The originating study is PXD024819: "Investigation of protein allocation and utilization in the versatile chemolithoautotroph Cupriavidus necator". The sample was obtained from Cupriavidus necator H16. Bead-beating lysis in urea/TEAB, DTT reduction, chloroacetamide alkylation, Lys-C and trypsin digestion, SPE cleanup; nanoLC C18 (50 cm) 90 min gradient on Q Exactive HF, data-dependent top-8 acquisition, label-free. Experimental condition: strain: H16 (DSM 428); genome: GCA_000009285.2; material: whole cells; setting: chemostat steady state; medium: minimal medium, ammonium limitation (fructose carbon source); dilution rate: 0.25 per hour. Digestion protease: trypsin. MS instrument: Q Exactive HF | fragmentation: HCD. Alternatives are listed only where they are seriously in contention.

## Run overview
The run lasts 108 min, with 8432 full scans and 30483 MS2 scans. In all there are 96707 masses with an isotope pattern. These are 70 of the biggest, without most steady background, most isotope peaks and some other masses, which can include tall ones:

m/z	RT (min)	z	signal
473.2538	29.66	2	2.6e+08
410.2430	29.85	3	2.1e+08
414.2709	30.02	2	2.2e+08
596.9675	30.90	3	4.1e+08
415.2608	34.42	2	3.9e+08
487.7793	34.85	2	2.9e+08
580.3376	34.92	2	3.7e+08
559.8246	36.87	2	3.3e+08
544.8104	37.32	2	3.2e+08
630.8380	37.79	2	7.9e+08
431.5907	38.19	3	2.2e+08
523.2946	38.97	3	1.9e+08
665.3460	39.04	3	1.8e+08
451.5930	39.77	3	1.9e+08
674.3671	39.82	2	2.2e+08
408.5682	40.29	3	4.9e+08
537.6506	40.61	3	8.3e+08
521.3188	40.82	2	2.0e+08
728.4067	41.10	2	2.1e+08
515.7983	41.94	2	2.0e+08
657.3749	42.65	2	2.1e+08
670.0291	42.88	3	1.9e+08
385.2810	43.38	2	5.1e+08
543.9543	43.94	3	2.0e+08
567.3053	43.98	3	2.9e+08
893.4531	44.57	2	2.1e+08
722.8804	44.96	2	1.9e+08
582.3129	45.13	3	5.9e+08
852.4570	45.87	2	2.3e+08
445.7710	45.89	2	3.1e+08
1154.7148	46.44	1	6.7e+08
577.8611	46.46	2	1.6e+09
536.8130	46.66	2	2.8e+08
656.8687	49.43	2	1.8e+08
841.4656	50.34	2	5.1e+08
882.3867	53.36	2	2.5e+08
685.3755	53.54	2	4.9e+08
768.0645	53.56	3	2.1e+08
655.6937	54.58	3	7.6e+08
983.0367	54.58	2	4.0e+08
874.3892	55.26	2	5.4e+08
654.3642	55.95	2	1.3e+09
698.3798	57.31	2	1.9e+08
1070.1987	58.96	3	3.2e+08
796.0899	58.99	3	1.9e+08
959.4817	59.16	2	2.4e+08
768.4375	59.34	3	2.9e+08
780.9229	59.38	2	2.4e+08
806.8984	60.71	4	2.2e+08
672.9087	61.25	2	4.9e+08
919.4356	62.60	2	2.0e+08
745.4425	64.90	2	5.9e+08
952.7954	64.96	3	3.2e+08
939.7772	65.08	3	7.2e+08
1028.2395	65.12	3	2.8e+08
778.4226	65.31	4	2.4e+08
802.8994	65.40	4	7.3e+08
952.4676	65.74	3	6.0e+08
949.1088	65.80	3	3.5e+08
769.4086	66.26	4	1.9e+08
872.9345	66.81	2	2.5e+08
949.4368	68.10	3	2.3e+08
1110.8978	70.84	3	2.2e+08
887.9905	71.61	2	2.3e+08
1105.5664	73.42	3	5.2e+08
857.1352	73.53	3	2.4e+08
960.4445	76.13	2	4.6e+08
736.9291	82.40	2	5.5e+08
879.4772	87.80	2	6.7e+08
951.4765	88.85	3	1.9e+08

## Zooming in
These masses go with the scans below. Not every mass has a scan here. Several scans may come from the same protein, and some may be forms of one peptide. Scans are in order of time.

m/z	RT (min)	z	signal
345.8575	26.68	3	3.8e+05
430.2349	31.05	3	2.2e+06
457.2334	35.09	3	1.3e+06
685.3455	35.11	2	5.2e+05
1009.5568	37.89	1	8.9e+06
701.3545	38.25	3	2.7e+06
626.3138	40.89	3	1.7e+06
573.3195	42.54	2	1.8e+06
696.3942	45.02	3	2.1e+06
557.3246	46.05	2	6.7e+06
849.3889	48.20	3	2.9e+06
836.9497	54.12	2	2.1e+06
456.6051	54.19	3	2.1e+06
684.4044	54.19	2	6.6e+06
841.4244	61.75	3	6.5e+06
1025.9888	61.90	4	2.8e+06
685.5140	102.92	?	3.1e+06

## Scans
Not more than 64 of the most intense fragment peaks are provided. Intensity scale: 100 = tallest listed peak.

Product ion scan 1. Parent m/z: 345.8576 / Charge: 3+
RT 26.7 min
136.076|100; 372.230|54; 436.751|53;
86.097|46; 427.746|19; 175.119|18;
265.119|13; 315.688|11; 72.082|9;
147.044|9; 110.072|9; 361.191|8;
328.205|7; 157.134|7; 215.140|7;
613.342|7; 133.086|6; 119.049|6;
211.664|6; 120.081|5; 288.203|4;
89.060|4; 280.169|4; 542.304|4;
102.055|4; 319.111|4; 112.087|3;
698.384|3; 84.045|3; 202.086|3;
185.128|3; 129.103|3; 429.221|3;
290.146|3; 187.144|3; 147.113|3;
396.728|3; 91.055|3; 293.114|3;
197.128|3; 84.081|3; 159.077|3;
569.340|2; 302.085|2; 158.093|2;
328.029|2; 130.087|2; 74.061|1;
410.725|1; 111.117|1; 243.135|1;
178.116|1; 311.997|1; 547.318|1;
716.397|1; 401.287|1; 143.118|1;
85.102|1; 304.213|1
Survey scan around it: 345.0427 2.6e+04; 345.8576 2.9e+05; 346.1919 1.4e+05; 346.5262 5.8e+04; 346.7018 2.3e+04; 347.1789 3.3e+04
Assignment: YELALRDR - 99%
Protein: Aminopeptidase N (pepN, Q0KCX9)
Labelled peaks: 175.119 is y1, 290.146 is y2, 280.169 is y4++, 315.688 is y5++, 372.230 is y6++, 436.751 is y7++, 293.114 is b2, 158.093 is y1-NH3, 429.221 is y3-NH3, 542.304 is y4-NH3, 613.342 is y5-NH3, 427.746 is y7-H2O++, 265.119 is a2, 157.134 is internal LA-CO, 185.128 is internal LA, 215.140 is internal EL-CO, 243.135 is internal EL, 84.045 is imm(E-H2O), 86.097 is imm(L/I), 102.055 is imm(E), 112.087 is imm(R-NH3), 136.076 is imm(Y)

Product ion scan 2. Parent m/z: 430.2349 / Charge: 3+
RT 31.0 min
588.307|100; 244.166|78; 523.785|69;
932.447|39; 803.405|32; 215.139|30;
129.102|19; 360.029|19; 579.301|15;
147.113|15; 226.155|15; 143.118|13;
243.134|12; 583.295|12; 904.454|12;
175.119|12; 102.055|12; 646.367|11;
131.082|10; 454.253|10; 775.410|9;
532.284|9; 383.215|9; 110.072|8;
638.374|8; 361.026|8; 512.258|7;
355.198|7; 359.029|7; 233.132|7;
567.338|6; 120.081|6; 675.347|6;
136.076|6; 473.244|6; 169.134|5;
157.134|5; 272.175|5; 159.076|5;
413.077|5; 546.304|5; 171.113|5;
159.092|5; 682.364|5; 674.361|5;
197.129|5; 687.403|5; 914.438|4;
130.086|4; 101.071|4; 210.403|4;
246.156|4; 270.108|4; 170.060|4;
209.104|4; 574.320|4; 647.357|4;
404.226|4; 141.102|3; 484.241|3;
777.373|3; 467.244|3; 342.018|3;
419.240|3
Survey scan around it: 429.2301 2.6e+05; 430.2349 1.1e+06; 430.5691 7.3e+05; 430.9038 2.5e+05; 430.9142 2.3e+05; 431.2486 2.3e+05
Assignment: IEIRFEQEPK - 99%
Protein: Pilus assembly protein PilL (E6A55_34010, A0AAF1D5N0)
Labelled peaks: 147.113 is y1, 244.166 is y2, 777.373 is y6, 467.244 is y7++, 523.785 is y8++, 588.307 is y9++, 243.134 is b2, 129.102 is y1-H2O, 130.086 is y1-NH3, 226.155 is y2-H2O, 355.198 is y3-H2O, 484.241 is y4-NH3, 579.301 is y9-H2O++, 215.139 is a2, 546.304 is internal EIRF, 101.071 is imm(Q), 102.055 is imm(E), 120.081 is imm(F)
Further peaks fit a co-eluting peptide: M(+15.99)LDTAVALAHAR [z=3] - 175.119 is y1, 246.156 is y2, 383.215 is y3, 454.253 is y4, 567.338 is y5, 638.374 is y6

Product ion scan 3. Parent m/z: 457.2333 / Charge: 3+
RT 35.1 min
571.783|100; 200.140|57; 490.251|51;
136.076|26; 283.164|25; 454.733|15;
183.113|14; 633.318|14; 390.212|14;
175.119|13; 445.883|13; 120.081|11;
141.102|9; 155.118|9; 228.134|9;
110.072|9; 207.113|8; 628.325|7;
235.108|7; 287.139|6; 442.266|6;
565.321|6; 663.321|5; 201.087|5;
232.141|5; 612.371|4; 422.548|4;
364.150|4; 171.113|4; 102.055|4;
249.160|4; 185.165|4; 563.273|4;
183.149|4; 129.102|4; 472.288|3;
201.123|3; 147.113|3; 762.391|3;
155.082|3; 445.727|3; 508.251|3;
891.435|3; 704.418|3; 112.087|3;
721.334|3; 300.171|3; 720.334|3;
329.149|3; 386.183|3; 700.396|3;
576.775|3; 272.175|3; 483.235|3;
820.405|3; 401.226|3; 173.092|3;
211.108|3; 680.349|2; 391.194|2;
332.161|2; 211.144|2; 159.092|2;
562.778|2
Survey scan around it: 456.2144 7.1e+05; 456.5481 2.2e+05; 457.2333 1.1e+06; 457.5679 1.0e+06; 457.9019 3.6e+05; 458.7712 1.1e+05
Assignment: NLYAEVDFSRR - 99%
Protein: Pilus assembly protein PilL (E6A55_34010, A0AAF1D5N0)
Labelled peaks: 175.119 is y1, 565.321 is y4, 283.164 is y4++, 680.349 is y5, 390.212 is y6++, 454.733 is y7++, 490.251 is y8++, 571.783 is y9++, 628.325 is y10++, 228.134 is b2, 391.194 is b3, 401.226 is y3-NH3, 663.321 is y5-NH3, 332.161 is y5-NH3++, 762.391 is y6-NH3, 891.435 is y7-NH3, 445.727 is y7-H2O++, 562.778 is y9-H2O++, 563.273 is y9-NH3++, 211.108 is b2-NH3, 200.140 is a2, 173.092 is internal AE-CO, 201.087 is internal AE, 207.113 is internal YA-CO, 235.108 is internal YA, 364.150 is internal YAE, 102.055 is imm(E), 112.087 is imm(R-NH3), 120.081 is imm(F), 136.076 is imm(Y)

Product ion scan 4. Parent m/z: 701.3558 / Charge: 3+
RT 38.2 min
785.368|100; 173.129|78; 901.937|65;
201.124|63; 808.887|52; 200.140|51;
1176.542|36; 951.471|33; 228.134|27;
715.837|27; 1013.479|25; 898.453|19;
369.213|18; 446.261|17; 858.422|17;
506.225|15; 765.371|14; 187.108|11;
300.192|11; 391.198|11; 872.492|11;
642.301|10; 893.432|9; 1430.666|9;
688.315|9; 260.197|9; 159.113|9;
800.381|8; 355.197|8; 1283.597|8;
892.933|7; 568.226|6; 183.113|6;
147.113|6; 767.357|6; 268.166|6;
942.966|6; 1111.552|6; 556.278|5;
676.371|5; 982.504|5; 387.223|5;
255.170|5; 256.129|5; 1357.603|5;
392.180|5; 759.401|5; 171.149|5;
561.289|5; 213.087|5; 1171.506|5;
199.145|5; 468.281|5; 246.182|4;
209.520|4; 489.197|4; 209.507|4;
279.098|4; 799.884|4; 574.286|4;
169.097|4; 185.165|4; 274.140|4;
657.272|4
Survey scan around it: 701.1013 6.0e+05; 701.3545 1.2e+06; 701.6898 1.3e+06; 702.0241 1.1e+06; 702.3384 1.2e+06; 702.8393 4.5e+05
Assignment: SLVSVSVFGDEHQRN(+0.98)GELK - 99%
Protein: Pilus assembly protein PilL (E6A55_34010, A0AAF1D5N0)
Labelled peaks: 147.113 is y1, 260.197 is y2, 446.261 is y4, 561.289 is y5, 982.504 is y8, 1111.552 is y9, 556.278 is y9++, 1283.597 is y11, 642.301 is y11++, 1430.666 is y12, 715.837 is y12++, 765.371 is y13++, 808.887 is y14++, 858.422 is y15++, 901.937 is y16++, 951.471 is y17++, 201.124 is b2, 300.192 is b3, 387.223 is b4, 799.884 is y14-H2O++, 800.381 is y14-NH3++, 892.933 is y16-H2O++, 893.432 is y16-NH3++, 942.966 is y17-NH3++, 183.113 is b2-H2O, 369.213 is b4-H2O, 468.281 is b5-H2O, 173.129 is a2, 159.113 is internal VS-CO, 169.097 is internal VS-H2O, 187.108 is internal VS, 256.129 is internal SVS-H2O, 274.140 is internal SVS, 391.198 is internal SVFG

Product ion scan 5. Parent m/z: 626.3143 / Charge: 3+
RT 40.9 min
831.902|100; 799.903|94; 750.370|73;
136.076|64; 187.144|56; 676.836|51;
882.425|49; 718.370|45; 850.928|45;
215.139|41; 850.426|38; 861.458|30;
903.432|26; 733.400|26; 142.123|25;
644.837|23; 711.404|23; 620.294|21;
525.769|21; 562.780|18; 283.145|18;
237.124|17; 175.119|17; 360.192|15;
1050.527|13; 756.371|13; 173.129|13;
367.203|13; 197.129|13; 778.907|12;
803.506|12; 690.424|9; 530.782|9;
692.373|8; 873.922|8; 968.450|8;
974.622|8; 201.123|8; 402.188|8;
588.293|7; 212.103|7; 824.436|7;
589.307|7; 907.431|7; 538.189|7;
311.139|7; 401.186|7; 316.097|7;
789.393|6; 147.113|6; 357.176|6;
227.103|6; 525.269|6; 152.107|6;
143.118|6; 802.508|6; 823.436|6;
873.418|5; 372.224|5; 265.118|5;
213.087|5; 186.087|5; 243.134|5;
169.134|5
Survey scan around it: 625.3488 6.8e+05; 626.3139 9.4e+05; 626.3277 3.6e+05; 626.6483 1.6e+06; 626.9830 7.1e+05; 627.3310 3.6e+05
Assignment: ITYFLDRPDVM(+15.99)ATYR - 99%
Protein: Aminopeptidase N (pepN, Q0KCX9)
Labelled peaks: 175.119 is y1, 756.371 is y6, 968.450 is y8, 562.780 is y9++, 620.294 is y10++, 676.836 is y11++, 750.370 is y12++, 831.902 is y13++, 882.425 is y14++, 215.139 is b2, 525.269 is b4, 692.373 is y6-CH4SO, 530.782 is y9-CH4SO++, 588.293 is y10-CH4SO++, 644.837 is y11-CH4SO++, 718.370 is y12-CH4SO++, 799.903 is y13-CH4SO++, 850.426 is y14-CH4SO++, 873.418 is y14-H2O++, 197.129 is b2-H2O, 360.192 is b3-H2O, 187.144 is a2, 213.087 is internal PD, 237.124 is internal TY-CO, 265.118 is internal TY, 283.145 is internal YF-CO, 311.139 is internal YF, 136.076 is imm(Y), 850.928 is y14-CH4SO++ M+1, 873.922 is y14-H2O++ M+1

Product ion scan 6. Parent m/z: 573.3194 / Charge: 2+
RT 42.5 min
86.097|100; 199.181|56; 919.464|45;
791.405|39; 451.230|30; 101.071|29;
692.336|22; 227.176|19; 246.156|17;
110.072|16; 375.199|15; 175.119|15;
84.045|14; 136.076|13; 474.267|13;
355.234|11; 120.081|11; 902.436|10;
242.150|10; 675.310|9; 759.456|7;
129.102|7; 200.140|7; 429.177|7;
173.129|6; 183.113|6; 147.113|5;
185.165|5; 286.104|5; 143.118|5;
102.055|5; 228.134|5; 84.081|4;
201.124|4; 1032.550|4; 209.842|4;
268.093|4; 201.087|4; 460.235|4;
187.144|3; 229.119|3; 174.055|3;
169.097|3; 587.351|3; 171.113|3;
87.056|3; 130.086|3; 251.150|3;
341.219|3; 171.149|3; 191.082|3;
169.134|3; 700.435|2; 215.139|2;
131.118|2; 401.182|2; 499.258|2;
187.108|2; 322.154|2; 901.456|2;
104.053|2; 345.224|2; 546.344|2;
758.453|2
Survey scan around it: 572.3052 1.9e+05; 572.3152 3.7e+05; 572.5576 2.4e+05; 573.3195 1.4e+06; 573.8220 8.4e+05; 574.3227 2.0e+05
Assignment: LLQVW(+31.99)VEAR - 90%
Protein: Aminopeptidase N (pepN, Q0KCX9)
Labelled peaks: 175.119 is y1, 246.156 is y2, 375.199 is y3, 474.267 is y4, 692.336 is y5, 791.405 is y6, 919.464 is y7, 460.235 is y7++, 1032.550 is y8, 227.176 is b2, 355.234 is b3, 675.310 is y5-NH3, 901.456 is y7-H2O, 902.436 is y7-NH3, 451.230 is y7-H2O++, 199.181 is a2, 200.140 is internal QV-CO, 201.087 is internal EA, 201.124 is internal VE-CO, 228.134 is internal QV, 229.119 is internal VE, 242.150 is internal LQ, 341.219 is internal LQV, 84.045 is imm(E-H2O), 86.097 is imm(L/I), 101.071 is imm(Q), 102.055 is imm(E)

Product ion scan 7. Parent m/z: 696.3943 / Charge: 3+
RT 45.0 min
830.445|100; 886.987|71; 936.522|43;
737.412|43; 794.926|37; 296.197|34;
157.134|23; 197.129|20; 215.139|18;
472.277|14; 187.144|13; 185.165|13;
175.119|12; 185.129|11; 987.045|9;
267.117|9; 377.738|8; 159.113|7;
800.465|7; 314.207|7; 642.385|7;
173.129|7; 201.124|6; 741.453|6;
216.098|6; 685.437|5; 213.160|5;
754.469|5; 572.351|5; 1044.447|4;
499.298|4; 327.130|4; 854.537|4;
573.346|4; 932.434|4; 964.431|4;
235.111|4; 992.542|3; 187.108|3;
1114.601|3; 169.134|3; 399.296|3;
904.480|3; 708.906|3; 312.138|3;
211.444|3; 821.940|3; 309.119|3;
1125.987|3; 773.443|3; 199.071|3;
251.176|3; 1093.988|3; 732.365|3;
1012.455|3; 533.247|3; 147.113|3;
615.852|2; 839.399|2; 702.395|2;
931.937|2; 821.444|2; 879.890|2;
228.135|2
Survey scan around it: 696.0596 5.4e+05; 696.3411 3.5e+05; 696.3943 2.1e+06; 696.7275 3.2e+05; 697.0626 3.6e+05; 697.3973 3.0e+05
Assignment: LTVIADGSVVYVDRVPQVR at M+1 - 99%
Protein: Pilus assembly protein PilL (E6A55_34010, A0AAF1D5N0)
Labelled peaks: 175.119 is y1, 499.298 is y4, 754.469 is y6, 377.738 is y6++, 615.852 is y10++, 708.906 is y12++, 737.412 is y13++, 794.926 is y14++, 830.445 is y15++, 886.987 is y16++, 936.522 is y17++, 987.045 is y18++, 215.139 is b2, 314.207 is b3, 1114.601 is y9-NH3, 821.444 is y15-H2O++, 197.129 is b2-H2O, 296.197 is b3-H2O, 187.144 is a2, 157.134 is internal IA-CO, 159.113 is internal SV-CO, 173.129 is internal TV-CO, 185.129 is internal IA, 185.165 is internal VI-CO, 187.108 is internal SV, 201.124 is internal TV, 213.160 is internal VI, 228.135 is internal QV, 821.940 is y15-H2O++ M+1

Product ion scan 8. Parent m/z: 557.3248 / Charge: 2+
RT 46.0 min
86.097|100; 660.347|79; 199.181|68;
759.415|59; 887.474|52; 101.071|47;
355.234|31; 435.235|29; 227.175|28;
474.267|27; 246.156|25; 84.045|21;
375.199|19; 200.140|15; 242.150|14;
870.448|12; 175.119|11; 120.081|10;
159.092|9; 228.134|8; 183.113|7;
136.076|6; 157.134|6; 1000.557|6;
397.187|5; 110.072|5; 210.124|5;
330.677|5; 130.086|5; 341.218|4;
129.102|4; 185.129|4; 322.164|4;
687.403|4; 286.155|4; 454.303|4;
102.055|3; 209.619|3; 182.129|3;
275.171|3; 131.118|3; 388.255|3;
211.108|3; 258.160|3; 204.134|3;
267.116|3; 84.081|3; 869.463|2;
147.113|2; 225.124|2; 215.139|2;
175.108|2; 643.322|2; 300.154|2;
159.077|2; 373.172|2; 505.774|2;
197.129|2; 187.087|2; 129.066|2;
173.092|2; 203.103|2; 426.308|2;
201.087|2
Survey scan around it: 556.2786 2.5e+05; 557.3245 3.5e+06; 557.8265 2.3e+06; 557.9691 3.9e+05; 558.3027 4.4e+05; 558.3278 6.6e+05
Relative to scan 6, the neutral mass is about 31.99 Da lighter. Shared peaks include that scan's b2, b3, y1, y2, y3 and y4. Moved by the same mass: scan 6's y5 to 660.347, y6 to 759.415, y7 to 887.474, y8 to 1000.557.
Assignment: LLQVWVEAR - 99%
Protein: Aminopeptidase N (pepN, Q0KCX9)
Labelled peaks: 175.119 is y1, 246.156 is y2, 375.199 is y3, 474.267 is y4, 660.347 is y5, 330.677 is y5++, 759.415 is y6, 887.474 is y7, 1000.557 is y8, 227.175 is b2, 355.234 is b3, 454.303 is b4, 643.322 is y5-NH3, 322.164 is y5-NH3++, 869.463 is y7-H2O, 870.448 is y7-NH3, 435.235 is y7-H2O++, 199.181 is a2, 426.308 is a4, 173.092 is internal EA-CO, 200.140 is internal QV-CO, 201.087 is internal EA, 228.134 is internal QV, 242.150 is internal LQ, 258.160 is internal VW-CO, 286.155 is internal VW, 300.154 is internal VEA, 341.218 is internal LQV, 84.045 is imm(E-H2O), 86.097 is imm(L/I), 101.071 is imm(Q), 102.055 is imm(E), 159.092 is imm(W)

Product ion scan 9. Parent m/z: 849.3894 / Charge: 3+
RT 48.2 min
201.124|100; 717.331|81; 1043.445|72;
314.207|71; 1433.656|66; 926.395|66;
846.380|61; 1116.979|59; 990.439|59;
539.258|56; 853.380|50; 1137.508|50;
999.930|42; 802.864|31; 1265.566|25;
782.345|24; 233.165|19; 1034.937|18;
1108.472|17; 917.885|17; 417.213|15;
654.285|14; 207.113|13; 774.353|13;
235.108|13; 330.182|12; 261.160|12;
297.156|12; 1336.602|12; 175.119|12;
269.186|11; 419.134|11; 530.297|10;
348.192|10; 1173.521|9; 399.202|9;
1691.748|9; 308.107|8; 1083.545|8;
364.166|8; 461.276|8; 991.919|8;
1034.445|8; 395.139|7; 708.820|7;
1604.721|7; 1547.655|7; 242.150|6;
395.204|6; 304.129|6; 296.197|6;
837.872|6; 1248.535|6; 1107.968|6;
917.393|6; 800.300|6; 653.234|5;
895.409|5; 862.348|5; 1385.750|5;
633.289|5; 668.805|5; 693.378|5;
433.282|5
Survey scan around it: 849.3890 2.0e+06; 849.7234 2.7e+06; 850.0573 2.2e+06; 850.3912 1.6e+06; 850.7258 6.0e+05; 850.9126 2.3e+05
Assignment: SLIFSFC(+57.02)SGNPAQFHAQDGSGYR - 99%
Protein: Aminopeptidase N (pepN, Q0KCX9)
Labelled peaks: 175.119 is y1, 395.204 is y3, 539.258 is y5, 654.285 is y6, 782.345 is y7, 853.380 is y8, 990.439 is y9, 1137.508 is y10, 1265.566 is y11, 633.289 is y11++, 1336.602 is y12, 668.805 is y12++, 1433.656 is y13, 717.331 is y13++, 774.353 is y14++, 1604.721 is y15, 802.864 is y15++, 1691.748 is y16, 846.380 is y16++, 926.395 is y17++, 999.930 is y18++, 1043.445 is y19++, 1116.979 is y20++, 1173.521 is y21++, 201.124 is b2, 314.207 is b3, 461.276 is b4, 1248.535 is y11-NH3, 708.820 is y13-NH3++, 837.872 is y16-NH3++, 917.393 is y17-H2O++, 917.885 is y17-NH3++, 1034.445 is y19-H2O++, 1034.937 is y19-NH3++, 1107.968 is y20-H2O++, 1108.472 is y20-NH3++, 296.197 is b3-H2O, 530.297 is b5-H2O, 433.282 is a4, 207.113 is internal FS-CO, 233.165 is internal IF-CO, 235.108 is internal FS, 261.160 is internal IF, 297.156 is internal PAQ, 308.107 is internal FC(+57.02), 330.182 is internal IFS-H2O, 348.192 is internal IFS, 395.139 is internal SFC(+57.02), 419.134 is internal C(+57.02)SGN

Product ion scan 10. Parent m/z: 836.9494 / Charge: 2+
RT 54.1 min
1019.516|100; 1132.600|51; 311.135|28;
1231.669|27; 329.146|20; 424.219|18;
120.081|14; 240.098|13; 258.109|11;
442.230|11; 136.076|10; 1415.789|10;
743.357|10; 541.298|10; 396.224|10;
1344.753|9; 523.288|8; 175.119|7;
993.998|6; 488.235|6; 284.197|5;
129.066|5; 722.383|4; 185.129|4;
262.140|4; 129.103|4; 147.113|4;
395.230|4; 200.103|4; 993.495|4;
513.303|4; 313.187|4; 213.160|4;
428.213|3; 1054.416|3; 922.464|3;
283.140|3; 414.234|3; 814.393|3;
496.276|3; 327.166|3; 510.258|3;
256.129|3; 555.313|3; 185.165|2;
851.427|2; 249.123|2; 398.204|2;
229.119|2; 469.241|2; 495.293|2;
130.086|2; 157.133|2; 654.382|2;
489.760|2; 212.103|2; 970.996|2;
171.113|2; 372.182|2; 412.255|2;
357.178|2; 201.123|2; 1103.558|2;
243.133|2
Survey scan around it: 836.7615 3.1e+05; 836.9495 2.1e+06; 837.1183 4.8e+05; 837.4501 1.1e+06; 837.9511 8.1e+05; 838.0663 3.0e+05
Assignment: EQALVLPAEAYLAER - 99%
Protein: Aminopeptidase N (pepN, Q0KCX9)
Labelled peaks: 175.119 is y1, 722.383 is y6, 851.427 is y7, 922.464 is y8, 1019.516 is y9, 510.258 is y9++, 1132.600 is y10, 1231.669 is y11, 1344.753 is y12, 1415.789 is y13, 258.109 is b2, 329.146 is b3, 442.230 is b4, 541.298 is b5, 654.382 is b6, 240.098 is b2-H2O, 311.135 is b3-H2O, 424.219 is b4-H2O, 523.288 is b5-H2O, 414.234 is a4, 513.303 is a5, 157.133 is internal AL-CO, 185.129 is internal AL, 185.165 is internal LV-CO, 200.103 is internal QA, 213.160 is internal LV, 284.197 is internal ALV, 313.187 is internal QAL, 412.255 is internal QALV, 136.076 is imm(Y)

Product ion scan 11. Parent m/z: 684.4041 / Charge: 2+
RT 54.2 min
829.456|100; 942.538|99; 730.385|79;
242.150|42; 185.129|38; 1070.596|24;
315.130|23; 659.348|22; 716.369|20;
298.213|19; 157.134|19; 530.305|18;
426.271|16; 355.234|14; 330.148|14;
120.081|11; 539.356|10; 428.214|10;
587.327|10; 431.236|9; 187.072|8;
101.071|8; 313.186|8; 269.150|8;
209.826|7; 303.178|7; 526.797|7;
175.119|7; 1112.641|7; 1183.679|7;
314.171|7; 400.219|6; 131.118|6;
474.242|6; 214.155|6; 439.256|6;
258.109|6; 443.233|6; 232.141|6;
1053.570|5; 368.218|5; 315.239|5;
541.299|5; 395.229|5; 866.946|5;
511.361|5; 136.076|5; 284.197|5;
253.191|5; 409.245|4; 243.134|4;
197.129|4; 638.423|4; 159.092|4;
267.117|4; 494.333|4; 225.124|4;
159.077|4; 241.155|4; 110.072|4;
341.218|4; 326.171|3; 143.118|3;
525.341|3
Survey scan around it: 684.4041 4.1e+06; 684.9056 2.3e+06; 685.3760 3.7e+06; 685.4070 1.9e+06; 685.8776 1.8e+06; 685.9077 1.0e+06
Assignment: ALLQLVAEVQAGR - 99%
Protein: Aminopeptidase N (pepN, Q0KCX9)
Labelled peaks: 175.119 is y1, 232.141 is y2, 303.178 is y3, 431.236 is y4, 530.305 is y5, 659.348 is y6, 730.385 is y7, 829.456 is y8, 942.538 is y9, 1070.596 is y10, 1183.679 is y11, 185.129 is b2, 298.213 is b3, 426.271 is b4, 539.356 is b5, 638.423 is b6, 1053.570 is y10-NH3, 526.797 is y10-H2O++, 409.245 is b4-NH3, 157.134 is a2, 511.361 is a5, 214.155 is internal LQ-CO, 242.150 is internal LQ, 284.197 is internal LVA, 341.218 is internal QLV, 355.234 is internal LLQ, 101.071 is imm(Q)
Further peaks fit a co-eluting peptide: DAAGILLEINNAR [z=2] - 187.072 is b2, 258.109 is b3, 315.130 is b4, 428.214 is b5, 474.242 is y4, 541.299 is b6, 587.327 is y5, 716.369 is y6, 1112.641 is y10

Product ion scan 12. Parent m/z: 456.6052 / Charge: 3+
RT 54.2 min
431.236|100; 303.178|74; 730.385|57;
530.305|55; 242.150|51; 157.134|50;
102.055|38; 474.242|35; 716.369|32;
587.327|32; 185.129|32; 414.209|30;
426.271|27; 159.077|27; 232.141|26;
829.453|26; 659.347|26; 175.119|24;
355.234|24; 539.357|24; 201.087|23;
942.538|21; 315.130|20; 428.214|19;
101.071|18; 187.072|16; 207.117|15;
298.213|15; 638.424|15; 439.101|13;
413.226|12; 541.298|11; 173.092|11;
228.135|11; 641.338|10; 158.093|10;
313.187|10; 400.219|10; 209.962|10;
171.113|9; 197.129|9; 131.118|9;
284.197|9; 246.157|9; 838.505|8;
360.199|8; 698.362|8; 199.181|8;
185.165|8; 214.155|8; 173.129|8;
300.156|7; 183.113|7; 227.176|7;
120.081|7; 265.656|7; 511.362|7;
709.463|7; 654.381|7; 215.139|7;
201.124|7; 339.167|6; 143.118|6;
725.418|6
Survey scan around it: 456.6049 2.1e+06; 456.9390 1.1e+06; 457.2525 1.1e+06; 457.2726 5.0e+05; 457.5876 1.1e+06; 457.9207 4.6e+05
Same neutral mass as scan 11, in a different charge state and at about the same time. The peaks in common include scan 11's y2, y3, y4, y5, y6, y7, y8 and y9.
Assignment: ALLQLVAEVQAGR - 99%
Protein: Aminopeptidase N (pepN, Q0KCX9)
Labelled peaks: 175.119 is y1, 232.141 is y2, 303.178 is y3, 431.236 is y4, 530.305 is y5, 265.656 is y5++, 659.347 is y6, 730.385 is y7, 829.453 is y8, 942.538 is y9, 185.129 is b2, 298.213 is b3, 426.271 is b4, 539.357 is b5, 638.424 is b6, 709.463 is b7, 838.505 is b8, 158.093 is y1-NH3, 413.226 is y4-H2O, 414.209 is y4-NH3, 641.338 is y6-H2O, 157.134 is a2, 511.362 is a5, 143.118 is internal VA-CO, 171.113 is internal VA, 173.092 is internal AE-CO, 199.181 is internal LL-CO, 201.087 is internal AE, 214.155 is internal LQ-CO, 227.176 is internal LL, 228.135 is internal VQ, 242.150 is internal LQ, 284.197 is internal LVA, 300.156 is internal VAE, 355.234 is internal LLQ, 101.071 is imm(Q), 102.055 is imm(E)
Further peaks fit a co-eluting peptide: DAAGILLEINNAR [z=3] - 187.072 is b2, 246.157 is y2, 315.130 is b4, 360.199 is y3, 428.214 is b5, 474.242 is y4, 541.298 is b6, 587.327 is y5, 654.381 is b7, 716.369 is y6

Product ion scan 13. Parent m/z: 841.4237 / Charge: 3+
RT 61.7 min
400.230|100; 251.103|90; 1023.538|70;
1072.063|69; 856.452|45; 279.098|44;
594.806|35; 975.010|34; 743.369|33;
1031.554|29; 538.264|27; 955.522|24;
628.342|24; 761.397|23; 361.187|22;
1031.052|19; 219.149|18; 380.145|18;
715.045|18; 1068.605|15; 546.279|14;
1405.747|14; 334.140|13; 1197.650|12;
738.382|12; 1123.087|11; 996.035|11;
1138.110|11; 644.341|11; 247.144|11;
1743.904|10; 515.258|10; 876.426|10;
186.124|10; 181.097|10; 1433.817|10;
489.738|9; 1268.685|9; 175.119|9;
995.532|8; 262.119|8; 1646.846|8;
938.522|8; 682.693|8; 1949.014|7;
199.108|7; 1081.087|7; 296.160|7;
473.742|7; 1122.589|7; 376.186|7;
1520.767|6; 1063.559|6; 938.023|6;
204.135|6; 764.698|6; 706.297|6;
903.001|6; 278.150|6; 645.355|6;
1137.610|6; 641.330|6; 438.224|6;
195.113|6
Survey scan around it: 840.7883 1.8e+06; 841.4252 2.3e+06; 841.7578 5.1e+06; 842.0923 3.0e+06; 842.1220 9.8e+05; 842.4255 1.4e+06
Assignment: DYTPPPFAIDHAELVLDLDPQR - 99%
Protein: Aminopeptidase N (pepN, Q0KCX9)
Labelled peaks: 175.119 is y1, 400.230 is y3, 515.258 is y4, 628.342 is y5, 743.369 is y6, 856.452 is y7, 955.522 is y8, 1068.605 is y9, 1197.650 is y10, 1268.685 is y11, 1405.747 is y12, 1520.767 is y13, 1949.014 is y17, 975.010 is y17++, 1023.538 is y18++, 1072.063 is y19++, 715.045 is y19+++, 1122.589 is y20++, 279.098 is b2, 380.145 is b3, 1063.559 is y19-NH3++, 251.103 is a2, 181.097 is internal TP-H2O, 195.113 is internal PP, 199.108 is internal TP, 278.150 is internal TPP-H2O, 296.160 is internal TPP, 641.330 is internal PPFAID, 1123.087 is y20++ M+1

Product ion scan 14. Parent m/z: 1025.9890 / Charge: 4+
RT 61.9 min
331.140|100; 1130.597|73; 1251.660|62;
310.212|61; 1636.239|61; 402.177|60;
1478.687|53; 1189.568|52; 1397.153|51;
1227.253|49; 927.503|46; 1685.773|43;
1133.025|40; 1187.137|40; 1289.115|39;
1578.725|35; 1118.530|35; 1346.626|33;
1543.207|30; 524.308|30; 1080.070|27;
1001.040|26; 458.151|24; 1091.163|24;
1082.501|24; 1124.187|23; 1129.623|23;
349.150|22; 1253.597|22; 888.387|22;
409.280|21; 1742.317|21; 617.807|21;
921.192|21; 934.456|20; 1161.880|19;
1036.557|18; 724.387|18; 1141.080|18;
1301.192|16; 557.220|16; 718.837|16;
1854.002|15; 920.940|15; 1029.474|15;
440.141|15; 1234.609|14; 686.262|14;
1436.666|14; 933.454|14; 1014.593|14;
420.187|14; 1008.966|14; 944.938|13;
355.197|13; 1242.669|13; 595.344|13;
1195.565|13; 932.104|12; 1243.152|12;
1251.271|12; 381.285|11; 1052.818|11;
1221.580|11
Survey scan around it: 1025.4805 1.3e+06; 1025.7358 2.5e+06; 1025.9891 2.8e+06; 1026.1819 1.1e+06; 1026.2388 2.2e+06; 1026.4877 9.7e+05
Assignment: NFSAPVIVDAEYTDAQLTFQLSHDSDAFNRWEAGQR at M+2 - 99%
Protein: Aminopeptidase N (pepN, Q0KCX9)
Labelled peaks: 1234.609 is y10, 617.807 is y10++, 1436.666 is y12, 718.837 is y12++, 944.938 is y16++, 1008.966 is y17++, 1082.501 is y18++, 1133.025 is y19++, 1189.568 is y20++, 1253.597 is y21++, 1289.115 is y22++, 1346.626 is y23++, 1397.153 is y24++, 1478.687 is y25++, 1543.207 is y26++, 1578.725 is y27++, 1052.818 is y27+++, 1636.239 is y28++, 1091.163 is y28+++, 1685.773 is y29++, 1124.187 is y29+++, 1742.317 is y30++, 1161.880 is y30+++, 1227.253 is y32+++, 349.150 is b3, 420.187 is b4, 1118.530 is b30+++, 331.140 is b3-H2O, 402.177 is b4-H2O, 310.212 is internal PVI, 355.197 is internal SAPV, 409.280 is internal PVIV, 524.308 is internal PVIVD, 595.344 is internal PVIVDA

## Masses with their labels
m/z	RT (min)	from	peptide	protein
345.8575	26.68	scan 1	YELALRDR	pepN
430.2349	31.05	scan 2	IEIRFEQEPK	Pilus assembly protein PilL (A0AAF1D5N0)
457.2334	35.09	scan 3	NLYAEVDFSRR	Pilus assembly protein PilL (A0AAF1D5N0)
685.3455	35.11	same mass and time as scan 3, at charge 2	NLYAEVDFSRR	Pilus assembly protein PilL (A0AAF1D5N0)
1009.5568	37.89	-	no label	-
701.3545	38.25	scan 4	SLVSVSVFGDEHQRN(+0.98)GELK	Pilus assembly protein PilL (A0AAF1D5N0)
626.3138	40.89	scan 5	ITYFLDRPDVM(+15.99)ATYR	pepN
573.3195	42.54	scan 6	LLQVW(+31.99)VEAR	pepN
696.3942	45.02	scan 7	LTVIADGSVVYVDRVPQVR at M+1	Pilus assembly protein PilL (A0AAF1D5N0)
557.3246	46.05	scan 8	LLQVWVEAR	pepN
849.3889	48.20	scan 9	SLIFSFC(+57.02)SGNPAQFHAQDGSGYR	pepN
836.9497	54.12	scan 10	EQALVLPAEAYLAER	pepN
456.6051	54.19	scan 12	ALLQLVAEVQAGR	pepN
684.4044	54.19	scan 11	ALLQLVAEVQAGR	pepN
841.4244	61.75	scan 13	DYTPPPFAIDHAELVLDLDPQR	pepN
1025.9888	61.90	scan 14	NFSAPVIVDAEYTDAQLTFQLSHDSDAFNRWEAGQR at M+2	pepN
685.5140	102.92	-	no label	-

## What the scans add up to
- Scans 1, 5, 6, 8, 9, 10, 11, 12, 13 and 14: 8 peptides of Aminopeptidase N (pepN, Q0KCX9). These scans cover residues 14-35, 131-145, 213-221, 554-589, 594-606, 633-647, 811-833 and 863-870 of its 898 residues.
- Scans 2, 3, 4 and 7: 4 peptides of Pilus assembly protein PilL (E6A55_34010, A0AAF1D5N0). These scans cover residues 190-200, 277-286, 363-381 and 394-412 of its 422 residues.